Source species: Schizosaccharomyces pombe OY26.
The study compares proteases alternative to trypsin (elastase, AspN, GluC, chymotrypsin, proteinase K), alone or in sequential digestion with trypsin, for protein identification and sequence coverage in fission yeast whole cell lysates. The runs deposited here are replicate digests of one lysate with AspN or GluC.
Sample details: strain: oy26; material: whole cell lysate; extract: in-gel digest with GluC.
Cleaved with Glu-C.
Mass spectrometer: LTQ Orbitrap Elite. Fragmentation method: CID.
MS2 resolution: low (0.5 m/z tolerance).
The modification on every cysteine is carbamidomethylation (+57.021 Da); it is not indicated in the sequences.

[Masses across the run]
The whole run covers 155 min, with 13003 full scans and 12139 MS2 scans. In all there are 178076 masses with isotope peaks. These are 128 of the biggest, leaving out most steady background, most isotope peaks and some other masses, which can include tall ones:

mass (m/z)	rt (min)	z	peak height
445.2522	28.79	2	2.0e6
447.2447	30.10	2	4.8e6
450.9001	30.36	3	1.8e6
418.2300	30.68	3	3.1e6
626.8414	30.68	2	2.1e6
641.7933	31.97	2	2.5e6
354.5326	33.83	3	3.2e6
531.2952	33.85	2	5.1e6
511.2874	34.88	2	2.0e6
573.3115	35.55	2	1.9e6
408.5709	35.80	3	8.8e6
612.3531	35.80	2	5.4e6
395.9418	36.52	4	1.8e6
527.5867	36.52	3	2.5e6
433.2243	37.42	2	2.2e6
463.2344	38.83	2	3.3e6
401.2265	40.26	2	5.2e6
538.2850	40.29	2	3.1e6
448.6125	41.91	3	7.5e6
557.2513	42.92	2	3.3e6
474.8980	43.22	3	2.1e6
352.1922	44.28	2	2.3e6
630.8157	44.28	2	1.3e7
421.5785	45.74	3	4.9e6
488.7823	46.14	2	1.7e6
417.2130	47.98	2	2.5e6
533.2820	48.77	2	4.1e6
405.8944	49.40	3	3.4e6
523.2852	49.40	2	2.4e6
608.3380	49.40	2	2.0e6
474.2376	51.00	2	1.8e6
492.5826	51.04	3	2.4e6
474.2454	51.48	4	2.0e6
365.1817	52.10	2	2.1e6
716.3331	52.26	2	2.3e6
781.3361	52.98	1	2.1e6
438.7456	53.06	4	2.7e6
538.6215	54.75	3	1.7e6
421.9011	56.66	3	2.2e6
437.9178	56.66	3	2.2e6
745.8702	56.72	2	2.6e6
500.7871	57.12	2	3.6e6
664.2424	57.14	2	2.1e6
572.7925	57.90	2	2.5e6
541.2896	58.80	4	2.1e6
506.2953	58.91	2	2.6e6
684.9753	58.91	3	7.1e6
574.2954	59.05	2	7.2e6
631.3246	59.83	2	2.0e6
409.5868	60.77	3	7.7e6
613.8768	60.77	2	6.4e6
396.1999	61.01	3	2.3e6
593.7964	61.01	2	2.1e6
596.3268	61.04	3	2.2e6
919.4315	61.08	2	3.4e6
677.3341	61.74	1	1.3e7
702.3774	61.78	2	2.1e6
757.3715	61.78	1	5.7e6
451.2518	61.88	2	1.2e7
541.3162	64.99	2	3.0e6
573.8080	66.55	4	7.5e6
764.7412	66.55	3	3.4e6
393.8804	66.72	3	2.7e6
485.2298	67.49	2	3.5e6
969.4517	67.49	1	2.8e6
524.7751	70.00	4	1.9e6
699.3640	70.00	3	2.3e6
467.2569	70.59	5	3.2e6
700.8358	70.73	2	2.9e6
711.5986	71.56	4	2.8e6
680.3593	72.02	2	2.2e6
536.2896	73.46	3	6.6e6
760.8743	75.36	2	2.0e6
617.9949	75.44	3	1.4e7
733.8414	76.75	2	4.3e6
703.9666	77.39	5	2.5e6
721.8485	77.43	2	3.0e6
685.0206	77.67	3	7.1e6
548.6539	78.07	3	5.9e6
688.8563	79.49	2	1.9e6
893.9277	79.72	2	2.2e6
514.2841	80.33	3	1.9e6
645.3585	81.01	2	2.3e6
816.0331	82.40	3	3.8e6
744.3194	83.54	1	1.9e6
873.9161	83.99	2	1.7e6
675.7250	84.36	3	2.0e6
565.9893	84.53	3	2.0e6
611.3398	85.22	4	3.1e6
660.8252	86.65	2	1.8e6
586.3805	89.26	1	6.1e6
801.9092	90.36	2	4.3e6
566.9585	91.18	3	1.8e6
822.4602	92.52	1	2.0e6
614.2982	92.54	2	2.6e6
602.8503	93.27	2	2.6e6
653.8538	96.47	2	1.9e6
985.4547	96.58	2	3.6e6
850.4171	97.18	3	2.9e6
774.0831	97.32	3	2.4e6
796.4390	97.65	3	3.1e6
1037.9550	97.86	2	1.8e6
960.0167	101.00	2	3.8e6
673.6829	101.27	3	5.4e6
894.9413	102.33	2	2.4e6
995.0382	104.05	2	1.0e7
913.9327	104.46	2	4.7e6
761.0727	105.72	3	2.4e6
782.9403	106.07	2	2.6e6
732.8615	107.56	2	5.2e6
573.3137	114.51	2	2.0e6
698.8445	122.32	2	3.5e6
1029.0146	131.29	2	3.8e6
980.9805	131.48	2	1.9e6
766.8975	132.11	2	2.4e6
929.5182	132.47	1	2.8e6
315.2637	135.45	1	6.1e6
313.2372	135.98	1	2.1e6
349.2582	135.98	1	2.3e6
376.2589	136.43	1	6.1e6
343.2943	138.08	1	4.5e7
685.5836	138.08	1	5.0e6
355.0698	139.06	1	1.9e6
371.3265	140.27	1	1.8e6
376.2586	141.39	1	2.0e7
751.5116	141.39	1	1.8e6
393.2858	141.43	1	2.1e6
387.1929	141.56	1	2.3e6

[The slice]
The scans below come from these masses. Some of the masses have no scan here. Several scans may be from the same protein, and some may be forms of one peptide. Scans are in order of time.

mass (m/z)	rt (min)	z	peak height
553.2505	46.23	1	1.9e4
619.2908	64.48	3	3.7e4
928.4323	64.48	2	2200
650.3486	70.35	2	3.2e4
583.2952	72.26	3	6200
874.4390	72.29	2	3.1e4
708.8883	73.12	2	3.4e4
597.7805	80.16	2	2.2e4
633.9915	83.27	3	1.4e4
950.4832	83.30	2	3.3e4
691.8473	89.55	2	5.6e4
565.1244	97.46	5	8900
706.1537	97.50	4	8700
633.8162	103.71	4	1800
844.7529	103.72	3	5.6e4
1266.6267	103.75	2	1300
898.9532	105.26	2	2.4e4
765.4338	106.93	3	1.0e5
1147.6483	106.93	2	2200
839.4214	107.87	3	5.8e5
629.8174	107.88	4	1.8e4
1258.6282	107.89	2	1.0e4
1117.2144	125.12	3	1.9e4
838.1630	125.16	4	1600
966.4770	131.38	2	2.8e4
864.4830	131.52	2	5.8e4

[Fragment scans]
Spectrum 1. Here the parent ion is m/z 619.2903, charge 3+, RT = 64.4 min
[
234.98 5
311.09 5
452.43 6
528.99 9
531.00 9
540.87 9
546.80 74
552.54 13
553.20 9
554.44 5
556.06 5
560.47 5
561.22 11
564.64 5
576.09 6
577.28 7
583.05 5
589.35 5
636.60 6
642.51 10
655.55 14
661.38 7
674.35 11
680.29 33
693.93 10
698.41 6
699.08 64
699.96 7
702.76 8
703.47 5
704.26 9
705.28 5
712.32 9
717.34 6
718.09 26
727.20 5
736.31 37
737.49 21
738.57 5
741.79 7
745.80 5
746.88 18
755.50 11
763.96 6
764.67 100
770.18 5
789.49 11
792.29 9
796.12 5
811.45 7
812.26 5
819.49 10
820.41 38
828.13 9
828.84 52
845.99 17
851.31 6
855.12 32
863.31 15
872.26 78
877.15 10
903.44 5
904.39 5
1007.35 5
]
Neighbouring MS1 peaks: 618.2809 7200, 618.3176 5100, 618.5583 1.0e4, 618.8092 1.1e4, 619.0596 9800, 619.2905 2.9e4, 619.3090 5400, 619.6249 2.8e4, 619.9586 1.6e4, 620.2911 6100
Annotated peaks:
234.98 y2
736.31 y6
851.31 y7
655.55 y11 2+
699.08 y12 2+
764.67 y13 2+
828.84 y14 2+
872.26 y15 2+
561.22 b10 2+
811.45 b14 2+
855.12 b15 2+
755.50 y13-H2O 2+
819.49 y14-H2O 2+
845.99 b15-H2O 2+
737.49 y6 13C
What it could be: {"ISQMSVKACDPKEFSE": "high, 99%"}

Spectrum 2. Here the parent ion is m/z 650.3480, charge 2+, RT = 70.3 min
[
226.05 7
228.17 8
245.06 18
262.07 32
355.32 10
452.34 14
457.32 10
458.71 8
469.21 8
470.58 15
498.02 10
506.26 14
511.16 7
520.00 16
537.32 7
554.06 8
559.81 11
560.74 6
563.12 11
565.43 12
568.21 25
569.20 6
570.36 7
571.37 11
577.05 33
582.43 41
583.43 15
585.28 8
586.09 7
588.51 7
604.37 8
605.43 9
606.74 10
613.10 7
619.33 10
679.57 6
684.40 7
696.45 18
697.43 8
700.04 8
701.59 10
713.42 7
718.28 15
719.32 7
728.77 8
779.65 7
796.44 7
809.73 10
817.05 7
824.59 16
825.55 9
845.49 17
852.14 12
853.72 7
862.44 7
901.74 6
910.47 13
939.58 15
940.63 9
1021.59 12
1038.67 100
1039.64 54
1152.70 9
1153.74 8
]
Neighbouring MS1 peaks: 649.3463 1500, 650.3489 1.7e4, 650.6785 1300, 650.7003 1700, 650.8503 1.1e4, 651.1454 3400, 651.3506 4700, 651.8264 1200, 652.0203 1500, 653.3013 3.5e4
Annotated peaks:
262.07 y2
604.37 y5
718.28 y6
355.32 b3
469.21 b4
582.43 b5
696.45 b6
824.59 b7
939.58 b8
1038.67 b9
520.00 b9 2+
1152.70 b10
577.05 b10 2+
245.06 y2-NH3
452.34 b4-NH3
565.43 b5-NH3
679.57 b6-NH3
1021.59 b9-NH3
796.44 a7
583.43 b5 13C
697.43 b6 13C
719.32 y6 13C
825.55 b7 13C
940.63 b8 13C
1039.64 b9 13C
What it could be: {"KLLNLNQDVNE": "high, 99%"}

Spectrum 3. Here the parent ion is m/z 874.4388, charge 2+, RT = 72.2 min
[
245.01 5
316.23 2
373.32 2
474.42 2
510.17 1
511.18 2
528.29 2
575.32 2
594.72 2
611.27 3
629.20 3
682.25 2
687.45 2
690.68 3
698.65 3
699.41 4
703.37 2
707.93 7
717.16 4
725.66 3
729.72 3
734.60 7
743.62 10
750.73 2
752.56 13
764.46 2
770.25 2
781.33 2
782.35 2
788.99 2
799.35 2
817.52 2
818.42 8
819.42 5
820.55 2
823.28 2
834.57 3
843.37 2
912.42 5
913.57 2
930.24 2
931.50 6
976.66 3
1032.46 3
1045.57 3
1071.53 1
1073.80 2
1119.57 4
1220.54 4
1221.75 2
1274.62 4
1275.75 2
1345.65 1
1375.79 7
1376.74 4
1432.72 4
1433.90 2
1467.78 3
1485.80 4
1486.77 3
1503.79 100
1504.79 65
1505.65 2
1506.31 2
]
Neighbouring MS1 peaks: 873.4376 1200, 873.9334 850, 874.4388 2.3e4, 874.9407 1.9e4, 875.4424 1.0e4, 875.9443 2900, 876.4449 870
Annotated peaks:
575.32 y6
703.37 y7
818.42 y8
931.50 y9
1032.46 y10
1119.57 y11
1220.54 y12
528.29 b6
629.20 b7
817.52 b9
1045.57 b11
1274.62 b13
1375.79 b14
1432.72 b15
1503.79 b16
752.56 b16 2+
611.27 b7-H2O
699.41 b8-NH3
912.42 b10-H2O
1485.80 b16-H2O
743.62 b16-H2O 2+
819.42 y8 13C
913.57 b10-H2O 13C
1275.75 b13 13C
1376.74 b14 13C
1433.90 b15 13C
1504.79 b16 13C
What it could be: {"SANAALTSTIDKTTGAPE": "high, 99%"}

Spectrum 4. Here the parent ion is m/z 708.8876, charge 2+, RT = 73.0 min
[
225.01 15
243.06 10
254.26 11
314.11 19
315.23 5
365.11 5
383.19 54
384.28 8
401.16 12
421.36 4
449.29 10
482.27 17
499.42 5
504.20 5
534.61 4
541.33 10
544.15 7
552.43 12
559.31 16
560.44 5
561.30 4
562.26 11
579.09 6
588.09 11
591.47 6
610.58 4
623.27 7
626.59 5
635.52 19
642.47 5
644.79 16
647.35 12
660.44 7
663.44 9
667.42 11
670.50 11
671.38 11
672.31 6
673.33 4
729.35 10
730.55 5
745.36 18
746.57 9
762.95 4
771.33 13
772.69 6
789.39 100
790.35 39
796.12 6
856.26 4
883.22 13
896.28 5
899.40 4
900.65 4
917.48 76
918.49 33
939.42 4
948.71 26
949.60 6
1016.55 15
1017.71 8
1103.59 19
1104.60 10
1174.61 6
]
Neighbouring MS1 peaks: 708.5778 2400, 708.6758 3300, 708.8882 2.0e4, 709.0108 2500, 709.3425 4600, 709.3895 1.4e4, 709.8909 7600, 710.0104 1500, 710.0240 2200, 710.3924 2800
Annotated peaks:
504.20 y4
789.39 y7
917.48 y8
1016.55 y9
1103.59 y10
552.43 y10 2+
1174.61 y11
588.09 y11 2+
243.06 b2
314.11 b3
401.16 b4
729.35 b7
671.38 y6-NH3
771.33 y7-H2O
899.40 y8-H2O
225.01 b2-H2O
383.19 b4-H2O
482.27 b5-H2O
635.52 b12 2+ or y12-H2O 2+
384.28 b4-H2O 13C
672.31 y6-NH3 13C
730.55 b7 13C
790.35 y7 13C
918.49 y8 13C
1017.71 y9 13C
1104.60 y10 13C
What it could be: {"[Acetyl]-SIASVKTPSSLRE": "high, 99%"}

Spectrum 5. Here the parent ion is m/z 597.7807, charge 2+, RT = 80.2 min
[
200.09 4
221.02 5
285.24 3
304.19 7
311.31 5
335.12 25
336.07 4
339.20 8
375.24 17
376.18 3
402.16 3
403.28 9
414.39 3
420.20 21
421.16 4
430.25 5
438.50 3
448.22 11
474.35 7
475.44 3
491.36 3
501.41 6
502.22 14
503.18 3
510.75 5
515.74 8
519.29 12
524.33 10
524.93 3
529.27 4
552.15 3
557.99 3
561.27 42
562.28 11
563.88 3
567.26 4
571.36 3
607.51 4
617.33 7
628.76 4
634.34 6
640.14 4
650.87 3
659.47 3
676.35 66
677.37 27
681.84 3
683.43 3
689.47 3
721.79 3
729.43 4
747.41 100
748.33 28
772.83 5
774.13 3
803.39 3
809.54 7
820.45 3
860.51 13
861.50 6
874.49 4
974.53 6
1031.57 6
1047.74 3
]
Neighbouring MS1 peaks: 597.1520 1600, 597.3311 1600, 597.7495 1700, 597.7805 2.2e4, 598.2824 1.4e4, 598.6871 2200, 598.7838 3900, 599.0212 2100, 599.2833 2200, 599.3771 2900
Annotated peaks:
304.19 y2
375.24 y3
561.27 y4
676.35 y5
747.41 y6
860.51 y7
974.53 y8
1031.57 y9
335.12 b3
448.22 b4
519.29 b5
634.34 b6
820.45 b7
524.33 b9 2+
729.43 y6-H2O
430.25 b4-H2O
502.22 b5-NH3
617.33 b6-NH3
803.39 b7-NH3
874.49 b8-NH3
420.20 a4
376.18 y3 13C
503.18 b5-NH3 13C
562.28 y4 13C
677.37 y5 13C
748.33 y6 13C
861.50 y7 13C
What it could be: {"YGNLADWARE": "high, 99%"}

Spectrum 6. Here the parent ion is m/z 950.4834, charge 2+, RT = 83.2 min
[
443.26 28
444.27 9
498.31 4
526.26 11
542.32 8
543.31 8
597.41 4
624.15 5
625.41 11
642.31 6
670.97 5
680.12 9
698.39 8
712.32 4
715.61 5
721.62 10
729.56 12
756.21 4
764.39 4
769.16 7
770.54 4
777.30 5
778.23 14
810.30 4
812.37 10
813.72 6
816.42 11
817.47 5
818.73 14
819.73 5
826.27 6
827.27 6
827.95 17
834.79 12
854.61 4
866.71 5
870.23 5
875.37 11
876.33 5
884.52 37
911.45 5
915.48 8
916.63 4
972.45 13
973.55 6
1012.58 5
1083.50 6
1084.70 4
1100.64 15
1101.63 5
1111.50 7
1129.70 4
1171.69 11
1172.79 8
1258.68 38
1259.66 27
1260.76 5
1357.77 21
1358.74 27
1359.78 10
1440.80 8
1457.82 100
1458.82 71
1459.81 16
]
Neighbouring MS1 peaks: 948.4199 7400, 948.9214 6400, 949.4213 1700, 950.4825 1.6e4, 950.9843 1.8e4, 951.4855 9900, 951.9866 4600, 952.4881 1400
Annotated peaks:
443.26 y4
542.32 y5
698.39 y6
972.45 y8
1100.64 y9
1171.69 y10
1258.68 y11
1357.77 y12
444.27 b4
543.31 b5
642.31 b6
1358.74 b12
1457.82 b13
778.23 b14 2+
526.26 b5-NH3
625.41 b6-NH3
712.32 b7-NH3
911.45 b9-NH3
1440.80 b13-NH3
729.56 b7 or b13 2+
973.55 y8 13C
1101.63 y9 13C
1172.79 y10 13C
1259.66 y11 13C
1359.78 b12 13C
1458.82 b13 13C
What it could be: {"LTDNVVSAQCNRVPVID": "high, 99%"}

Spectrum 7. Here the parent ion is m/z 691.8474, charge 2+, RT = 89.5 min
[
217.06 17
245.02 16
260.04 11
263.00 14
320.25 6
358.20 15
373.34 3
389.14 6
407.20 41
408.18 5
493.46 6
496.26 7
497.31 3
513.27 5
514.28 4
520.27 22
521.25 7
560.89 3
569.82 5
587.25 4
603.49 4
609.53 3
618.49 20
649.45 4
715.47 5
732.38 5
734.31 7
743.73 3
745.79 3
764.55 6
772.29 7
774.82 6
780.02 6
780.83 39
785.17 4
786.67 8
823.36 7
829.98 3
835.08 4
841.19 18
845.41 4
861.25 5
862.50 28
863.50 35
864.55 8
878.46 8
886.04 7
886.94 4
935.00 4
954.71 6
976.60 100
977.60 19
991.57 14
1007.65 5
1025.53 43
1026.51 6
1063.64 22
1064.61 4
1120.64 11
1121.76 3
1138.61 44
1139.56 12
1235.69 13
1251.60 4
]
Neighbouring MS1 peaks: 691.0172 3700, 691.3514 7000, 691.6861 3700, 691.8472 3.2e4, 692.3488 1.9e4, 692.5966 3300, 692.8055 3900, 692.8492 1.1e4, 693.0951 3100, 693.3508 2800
Annotated peaks:
263.00 y2
320.25 y3
407.20 y4
520.27 y5
734.31 y7
862.50 y8
1025.53 y9
513.27 y9 2+
1138.61 y10
569.82 y10 2+
1251.60 y11
358.20 b3
649.45 b5
764.55 b6
863.50 b7
976.60 b8
1063.64 b9
1120.64 b10
1235.69 b11
618.49 b11 2+
389.14 y4-H2O
217.06 a2
493.46 a4
245.02 y2-H2O or b2
408.18 y4 13C
864.55 b7 13C
977.60 b8 13C
1026.51 y9 13C
1064.61 b9 13C
1121.76 b10 13C
1139.56 y10 13C
What it could be: {"MLLYKDVISGDE": "high, 99%"}

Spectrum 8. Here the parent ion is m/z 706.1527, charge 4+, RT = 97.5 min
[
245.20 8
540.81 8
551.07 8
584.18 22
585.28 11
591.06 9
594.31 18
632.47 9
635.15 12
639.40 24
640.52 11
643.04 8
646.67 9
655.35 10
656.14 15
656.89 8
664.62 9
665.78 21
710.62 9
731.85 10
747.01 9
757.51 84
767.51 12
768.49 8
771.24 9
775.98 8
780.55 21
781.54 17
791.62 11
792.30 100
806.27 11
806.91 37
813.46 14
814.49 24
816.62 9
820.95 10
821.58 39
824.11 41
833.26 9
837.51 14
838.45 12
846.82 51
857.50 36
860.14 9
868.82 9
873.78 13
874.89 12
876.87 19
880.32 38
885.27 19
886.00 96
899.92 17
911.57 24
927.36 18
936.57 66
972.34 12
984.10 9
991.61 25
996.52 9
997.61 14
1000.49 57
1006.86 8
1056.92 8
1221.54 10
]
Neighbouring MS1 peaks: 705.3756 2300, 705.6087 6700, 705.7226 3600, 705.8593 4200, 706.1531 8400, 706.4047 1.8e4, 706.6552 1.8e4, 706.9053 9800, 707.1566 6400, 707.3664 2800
Annotated peaks:
245.20 y2
584.18 y5
911.57 y8
806.91 y14 2+
1000.49 y19 2+
1056.92 y20 2+
710.62 b7
655.35 b14 2+
551.07 b17 3+
899.92 b18 2+
1006.86 b20 2+
747.01 b22 3+
775.98 b23 3+
860.14 b25 3+
792.30 y7-H2O
997.61 b20-H2O 2+
880.32 b9 or y25 3+
585.28 y5 13C
What it could be: {"AIKKVGILGATGTVGQRFITLLSDHPE": "high, 99%"}

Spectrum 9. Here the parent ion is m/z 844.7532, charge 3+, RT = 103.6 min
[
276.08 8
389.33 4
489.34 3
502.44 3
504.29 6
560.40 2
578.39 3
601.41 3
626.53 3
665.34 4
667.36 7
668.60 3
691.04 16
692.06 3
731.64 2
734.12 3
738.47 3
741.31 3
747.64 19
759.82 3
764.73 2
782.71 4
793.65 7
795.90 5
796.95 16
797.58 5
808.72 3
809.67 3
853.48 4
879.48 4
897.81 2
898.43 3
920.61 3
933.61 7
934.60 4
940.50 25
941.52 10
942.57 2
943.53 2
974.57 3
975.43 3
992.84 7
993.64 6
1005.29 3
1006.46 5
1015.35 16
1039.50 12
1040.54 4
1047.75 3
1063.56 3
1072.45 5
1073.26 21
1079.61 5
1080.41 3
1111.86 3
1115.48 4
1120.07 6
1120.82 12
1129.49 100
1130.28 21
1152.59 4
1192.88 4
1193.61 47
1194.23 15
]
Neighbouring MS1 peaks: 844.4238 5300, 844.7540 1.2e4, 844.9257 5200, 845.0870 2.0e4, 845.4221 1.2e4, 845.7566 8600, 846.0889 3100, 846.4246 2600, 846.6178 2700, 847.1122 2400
Annotated peaks:
276.08 y2
389.33 y3
504.29 y4
667.36 y5
853.48 y7
940.50 y8
1039.50 y9
1152.59 y10
665.34 b5
879.48 b7
1079.61 b9
626.53 b11 2+
691.04 b12 2+
747.64 b13 2+
796.95 b14 2+
933.61 b17 2+
1015.35 b18 2+
1129.49 b20 2+
974.57 b8-H2O
941.52 y8 13C
1040.54 y9 13C
1080.41 b9 13C
What it could be: {"M[Oxidation]LLYKDVISGDELVSDAYDLKE": "high, 99%"}

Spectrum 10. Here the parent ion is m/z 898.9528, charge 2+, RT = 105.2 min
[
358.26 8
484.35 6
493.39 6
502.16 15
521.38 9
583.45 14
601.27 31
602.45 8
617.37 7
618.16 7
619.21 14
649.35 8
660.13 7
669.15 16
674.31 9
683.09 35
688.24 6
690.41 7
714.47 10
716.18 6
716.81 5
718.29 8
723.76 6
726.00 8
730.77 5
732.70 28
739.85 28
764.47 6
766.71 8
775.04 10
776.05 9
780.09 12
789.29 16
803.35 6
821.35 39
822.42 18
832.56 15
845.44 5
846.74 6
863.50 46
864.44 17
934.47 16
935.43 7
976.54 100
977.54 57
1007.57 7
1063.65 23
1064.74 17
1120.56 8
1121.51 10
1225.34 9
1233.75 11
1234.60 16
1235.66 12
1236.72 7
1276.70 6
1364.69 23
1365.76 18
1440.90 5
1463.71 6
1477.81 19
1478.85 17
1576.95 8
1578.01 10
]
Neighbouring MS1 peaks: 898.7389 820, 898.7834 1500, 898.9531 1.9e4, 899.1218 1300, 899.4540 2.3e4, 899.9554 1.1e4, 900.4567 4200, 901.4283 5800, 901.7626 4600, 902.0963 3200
Against scan 7, this peptide measures about 414.21 Da heavier. The peaks in common include scan 7's b3, b5, b6, b7, b8, b9, b10 and b11. Moved by the same mass: scan 7's y4 to 821.35 (y8 here), y5 to 934.47 (y9 here), y8 to 1276.70 (y12 here).
Annotated peaks:
821.35 y8
934.47 y9
1276.70 y12
358.26 b3
521.38 b4
649.35 b5
764.47 b6
863.50 b7
976.54 b8
1063.65 b9
1120.56 b10
1235.66 b11
1364.69 b12
683.09 b12 2+
1477.81 b13
1576.95 b14
832.56 b15 2+
803.35 y8-H2O
845.44 b7-H2O
493.39 a4
822.42 y8 13C
864.44 b7 13C
935.43 y9 13C
977.54 b8 13C
1064.74 b9 13C
1236.72 b11 13C
1365.76 b12 13C
1478.85 b13 13C
What it could be: {"MLLYKDVISGDELVSD": "high, 99%"}

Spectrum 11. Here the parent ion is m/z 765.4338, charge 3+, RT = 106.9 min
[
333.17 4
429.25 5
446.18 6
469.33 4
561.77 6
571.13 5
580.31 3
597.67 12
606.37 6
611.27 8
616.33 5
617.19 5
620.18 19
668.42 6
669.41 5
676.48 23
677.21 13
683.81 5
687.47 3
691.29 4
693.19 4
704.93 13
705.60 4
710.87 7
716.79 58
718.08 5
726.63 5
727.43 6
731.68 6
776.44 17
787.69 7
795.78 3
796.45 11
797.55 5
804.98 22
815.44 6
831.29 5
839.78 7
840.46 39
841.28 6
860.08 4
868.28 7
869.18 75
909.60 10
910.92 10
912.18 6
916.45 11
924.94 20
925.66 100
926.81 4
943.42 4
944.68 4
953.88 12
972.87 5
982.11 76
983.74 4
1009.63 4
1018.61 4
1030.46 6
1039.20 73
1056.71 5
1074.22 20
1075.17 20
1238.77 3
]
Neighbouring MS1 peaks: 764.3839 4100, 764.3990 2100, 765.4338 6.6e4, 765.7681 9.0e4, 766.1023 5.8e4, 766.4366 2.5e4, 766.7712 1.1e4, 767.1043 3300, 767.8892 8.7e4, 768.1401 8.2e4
Annotated peaks:
333.17 y3
446.18 y4
616.33 y6
687.47 y7
815.44 y9
943.42 y11
1056.71 y12
953.88 y20 2+
787.69 b7
1238.77 b11
620.18 b11 2+
676.48 b12 2+
704.93 b13 2+
776.44 b15 2+
840.46 b17 2+
924.94 b19 2+
1074.22 b22 2+
716.79 b22 3+
429.25 y4-NH3
916.45 b19-H2O 2+ or b19-NH3 2+
What it could be: {"IKFVSLVHNTVLGAAGAGILNAE": "high, 99%"}

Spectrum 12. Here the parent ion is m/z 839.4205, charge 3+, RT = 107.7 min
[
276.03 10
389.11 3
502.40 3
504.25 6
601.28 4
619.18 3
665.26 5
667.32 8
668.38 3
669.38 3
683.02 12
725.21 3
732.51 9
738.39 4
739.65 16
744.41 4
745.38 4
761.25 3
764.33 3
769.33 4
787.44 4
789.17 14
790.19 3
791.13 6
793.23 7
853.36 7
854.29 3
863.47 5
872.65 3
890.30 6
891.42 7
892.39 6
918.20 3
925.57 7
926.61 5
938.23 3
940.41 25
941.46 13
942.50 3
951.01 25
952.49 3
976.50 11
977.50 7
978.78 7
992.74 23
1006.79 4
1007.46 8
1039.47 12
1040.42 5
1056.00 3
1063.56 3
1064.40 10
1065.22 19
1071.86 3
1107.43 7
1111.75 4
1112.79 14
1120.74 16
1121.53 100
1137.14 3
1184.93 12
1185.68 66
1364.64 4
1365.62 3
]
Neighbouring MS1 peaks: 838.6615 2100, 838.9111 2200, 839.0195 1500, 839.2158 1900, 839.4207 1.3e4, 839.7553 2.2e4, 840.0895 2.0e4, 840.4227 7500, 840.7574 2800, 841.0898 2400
Against scan 9, the neutral mass is about 16.00 Da lighter. Shared peaks include scan 9's y2, y4, y5, y7, y8 and y9. Shifted by that mass, divided by the ion's charge: scan 9's b7 to 863.47, b9 to 1063.56, b12 2+ to 683.02, b13 2+ to 739.65, b14 2+ to 789.17.
Annotated peaks:
276.03 y2
504.25 y4
667.32 y5
738.39 y6
853.36 y7
940.41 y8
1039.47 y9
764.33 b6
863.47 b7
976.50 b8
1063.56 b9
1364.64 b12
683.02 b12 2+
739.65 b13 2+
789.17 b14 2+
1007.46 b18 2+
1064.40 b19 2+
1121.53 b20 2+
1184.93 b21 2+
668.38 y5 13C
854.29 y7 13C
941.46 y8 13C
977.50 b8 13C
1040.42 y9 13C
1365.62 b12 13C
What it could be: {"MLLYKDVISGDELVSDAYDLKE": "high, 99%"}

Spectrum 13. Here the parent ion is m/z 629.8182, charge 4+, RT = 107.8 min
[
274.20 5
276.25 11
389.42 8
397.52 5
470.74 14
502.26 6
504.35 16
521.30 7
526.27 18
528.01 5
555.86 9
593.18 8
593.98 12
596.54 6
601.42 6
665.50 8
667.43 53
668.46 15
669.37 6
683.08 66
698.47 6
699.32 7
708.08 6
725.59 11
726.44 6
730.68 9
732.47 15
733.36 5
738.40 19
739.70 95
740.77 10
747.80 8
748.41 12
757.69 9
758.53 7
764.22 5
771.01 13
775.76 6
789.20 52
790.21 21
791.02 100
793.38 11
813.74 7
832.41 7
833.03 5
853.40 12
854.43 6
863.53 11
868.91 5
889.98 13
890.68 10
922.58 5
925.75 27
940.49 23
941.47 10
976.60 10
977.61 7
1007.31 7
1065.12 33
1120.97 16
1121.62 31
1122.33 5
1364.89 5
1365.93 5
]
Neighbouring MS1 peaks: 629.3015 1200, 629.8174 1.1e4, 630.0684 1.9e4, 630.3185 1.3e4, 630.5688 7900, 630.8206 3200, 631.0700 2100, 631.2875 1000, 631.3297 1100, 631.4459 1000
The same neutral mass as scan 12, in a different charge state and at about the same time. The peaks in common include scan 12's b14 2+, b18 2+, y2, y4, y5, y6, y7 and y8.
Annotated peaks:
276.25 y2
389.42 y3
504.35 y4
667.43 y5
738.40 y6
853.40 y7
940.49 y8
470.74 y8 2+
771.01 y14 2+
521.30 b4
863.53 b7
976.60 b8
1364.89 b12
683.08 b12 2+
739.70 b13 2+
789.20 b14 2+
832.41 b15 2+
889.98 b16 2+
1007.31 b18 2+
1120.97 b20 2+
922.58 y8-H2O
730.68 b13-H2O 2+
925.75 b17 2+ or y17-H2O 2+
668.46 y5 13C
854.43 y7 13C
941.47 y8 13C
977.61 b8 13C
What it could be: {"MLLYKDVISGDELVSDAYDLKE": "high, 99%"}

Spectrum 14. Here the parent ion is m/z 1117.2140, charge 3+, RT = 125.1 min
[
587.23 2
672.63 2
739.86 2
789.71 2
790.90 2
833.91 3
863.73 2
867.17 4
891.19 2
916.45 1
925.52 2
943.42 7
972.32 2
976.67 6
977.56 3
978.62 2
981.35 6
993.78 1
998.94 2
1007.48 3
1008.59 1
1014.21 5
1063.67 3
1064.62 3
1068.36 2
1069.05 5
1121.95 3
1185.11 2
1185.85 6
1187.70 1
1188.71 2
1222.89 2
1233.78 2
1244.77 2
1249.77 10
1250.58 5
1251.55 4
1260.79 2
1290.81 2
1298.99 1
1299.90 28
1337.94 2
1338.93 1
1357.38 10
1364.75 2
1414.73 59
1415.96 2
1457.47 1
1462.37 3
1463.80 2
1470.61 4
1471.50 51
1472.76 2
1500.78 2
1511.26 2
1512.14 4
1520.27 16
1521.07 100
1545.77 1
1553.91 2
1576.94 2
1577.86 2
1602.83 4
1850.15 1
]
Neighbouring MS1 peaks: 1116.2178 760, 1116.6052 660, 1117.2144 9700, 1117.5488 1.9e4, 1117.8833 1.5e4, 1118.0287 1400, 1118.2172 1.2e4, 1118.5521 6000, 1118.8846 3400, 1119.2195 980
Relative to scan 12, this peptide measures about 833.38 Da heavier. Shared peaks include scan 12's b8, b9, b19 2+ and b21 2+.
Annotated peaks:
981.35 y8
976.67 b8
1063.67 b9
1576.94 b14
1064.62 b19 2+
1185.11 b21 2+
1249.77 b22 2+
1470.61 b26 2+
1520.27 b27 2+
977.56 b8 13C
1577.86 b14 13C
What it could be: {"MLLYKDVISGDELVSDAYDLKEVDDIVYE": "high, 99%"}

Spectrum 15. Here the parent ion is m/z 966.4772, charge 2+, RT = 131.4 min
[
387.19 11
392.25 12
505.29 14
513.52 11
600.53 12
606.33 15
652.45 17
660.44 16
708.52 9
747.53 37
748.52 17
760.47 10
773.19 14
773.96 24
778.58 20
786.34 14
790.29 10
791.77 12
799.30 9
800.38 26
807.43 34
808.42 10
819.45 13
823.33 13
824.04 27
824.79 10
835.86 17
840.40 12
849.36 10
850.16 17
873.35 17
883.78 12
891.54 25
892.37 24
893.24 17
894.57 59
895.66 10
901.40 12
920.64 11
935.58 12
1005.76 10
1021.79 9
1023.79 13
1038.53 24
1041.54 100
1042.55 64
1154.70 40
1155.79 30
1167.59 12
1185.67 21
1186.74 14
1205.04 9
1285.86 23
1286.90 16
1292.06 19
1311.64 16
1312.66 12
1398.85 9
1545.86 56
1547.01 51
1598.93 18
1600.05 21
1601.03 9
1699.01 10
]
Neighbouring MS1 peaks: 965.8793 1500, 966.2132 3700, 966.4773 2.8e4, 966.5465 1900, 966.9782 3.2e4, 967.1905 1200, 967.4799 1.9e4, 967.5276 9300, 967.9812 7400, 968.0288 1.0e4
Annotated peaks:
747.53 y7
894.57 y8
1041.54 y9
1154.70 y10
1545.86 y13
824.04 y14 2+
387.19 b4
778.58 b7
891.54 b8
1038.53 b9
1185.67 b10
1598.93 b14
760.47 b7-H2O
1167.59 b10-H2O
748.52 y7 13C
895.66 y8 13C
1042.55 y9 13C
1155.79 y10 13C
1186.74 b10 13C
1547.01 y13 13C
1600.05 b14 13C
What it could be: {"DGITPYMIFFKDGLVSE": "high, 99%"}

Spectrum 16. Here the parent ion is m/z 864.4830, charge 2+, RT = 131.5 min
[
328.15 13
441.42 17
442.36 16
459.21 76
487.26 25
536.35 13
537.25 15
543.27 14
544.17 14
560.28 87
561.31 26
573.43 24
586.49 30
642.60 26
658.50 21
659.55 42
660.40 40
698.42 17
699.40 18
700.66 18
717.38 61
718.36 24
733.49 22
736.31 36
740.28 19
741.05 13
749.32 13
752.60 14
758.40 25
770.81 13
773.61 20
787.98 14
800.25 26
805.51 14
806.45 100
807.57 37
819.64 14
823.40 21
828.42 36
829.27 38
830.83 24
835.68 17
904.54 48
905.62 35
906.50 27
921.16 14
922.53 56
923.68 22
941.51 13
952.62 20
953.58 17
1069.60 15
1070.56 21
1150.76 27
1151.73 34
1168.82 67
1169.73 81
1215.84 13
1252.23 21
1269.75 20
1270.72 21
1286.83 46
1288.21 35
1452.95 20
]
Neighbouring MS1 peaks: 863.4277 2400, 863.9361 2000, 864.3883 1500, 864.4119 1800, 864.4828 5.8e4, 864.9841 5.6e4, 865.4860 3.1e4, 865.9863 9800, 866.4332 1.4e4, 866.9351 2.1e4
Annotated peaks:
459.21 y4
560.28 y5
659.55 y6
806.45 y7
1286.83 y12
752.60 b7
823.40 b8
922.53 b9
1069.60 b10
1168.82 b11
1269.75 b12
805.51 b8-H2O
904.54 b9-H2O
1150.76 b11-H2O
1151.73 b11-NH3
561.31 y5 13C
807.57 y7 13C
923.68 b9 13C
What it could be: {"QLSIPVNAVFVTPLTE": "fairly high, 90%"}

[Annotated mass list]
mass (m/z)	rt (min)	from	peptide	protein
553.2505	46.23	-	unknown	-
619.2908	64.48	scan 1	ISQMSVKACDPKEFSE	hom2
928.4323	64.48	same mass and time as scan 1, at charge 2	ISQMSVKACDPKEFSE	hom2
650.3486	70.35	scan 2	KLLNLNQDVNE	sly1
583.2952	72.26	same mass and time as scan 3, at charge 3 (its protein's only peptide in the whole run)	SANAALTSTIDKTTGAPE	SPCC962.01 (rests on one peptide)
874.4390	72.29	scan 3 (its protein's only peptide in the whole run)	SANAALTSTIDKTTGAPE	SPCC962.01 (rests on one peptide)
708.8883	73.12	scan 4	[Acetyl]-SIASVKTPSSLRE	sly1
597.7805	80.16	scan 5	YGNLADWARE	sly1
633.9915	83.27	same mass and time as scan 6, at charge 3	LTDNVVSAQCNRVPVID	hom2
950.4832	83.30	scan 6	LTDNVVSAQCNRVPVID	hom2
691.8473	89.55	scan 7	MLLYKDVISGDE	p23fy
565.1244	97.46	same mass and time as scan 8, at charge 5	AIKKVGILGATGTVGQRFITLLSDHPE	hom2
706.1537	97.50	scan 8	AIKKVGILGATGTVGQRFITLLSDHPE	hom2
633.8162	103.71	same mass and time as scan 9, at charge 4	M[Oxidation]LLYKDVISGDELVSDAYDLKE	p23fy
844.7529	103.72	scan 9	M[Oxidation]LLYKDVISGDELVSDAYDLKE	p23fy
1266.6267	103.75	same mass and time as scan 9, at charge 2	M[Oxidation]LLYKDVISGDELVSDAYDLKE	p23fy
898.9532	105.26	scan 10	MLLYKDVISGDELVSD	p23fy
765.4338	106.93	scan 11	IKFVSLVHNTVLGAAGAGILNAE	hom2
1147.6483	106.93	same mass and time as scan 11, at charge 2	IKFVSLVHNTVLGAAGAGILNAE	hom2
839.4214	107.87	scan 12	MLLYKDVISGDELVSDAYDLKE	p23fy
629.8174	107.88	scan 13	MLLYKDVISGDELVSDAYDLKE	p23fy
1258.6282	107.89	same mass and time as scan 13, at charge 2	MLLYKDVISGDELVSDAYDLKE	p23fy
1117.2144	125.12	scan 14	MLLYKDVISGDELVSDAYDLKEVDDIVYE	p23fy
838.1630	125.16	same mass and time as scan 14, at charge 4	MLLYKDVISGDELVSDAYDLKEVDDIVYE	p23fy
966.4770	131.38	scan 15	DGITPYMIFFKDGLVSE	p23fy
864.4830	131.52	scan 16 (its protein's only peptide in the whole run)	QLSIPVNAVFVTPLTE	SPAC13A11.05 (rests on one peptide)

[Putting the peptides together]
- Scans 1, 6, 8 and 11: 4 peptides of Aspartate-semialdehyde dehydrogenase (hom2, P78780). These scans cover residues 2-28, 61-76, 229-245 and 327-349 of its 357 residues.
- Scans 2, 4 and 5: 3 peptides of Protein sly1 (sly1, O74534). These scans cover residues 2-14, 22-32 and 602-611 of its 639 residues.
- Scans 7, 9, 10, 12, 13, 14 and 15: 5 peptides of Translationally-controlled tumor protein homolog (p23fy, Q10344). These scans cover residues 1-29 and 150-166 of its 168 residues.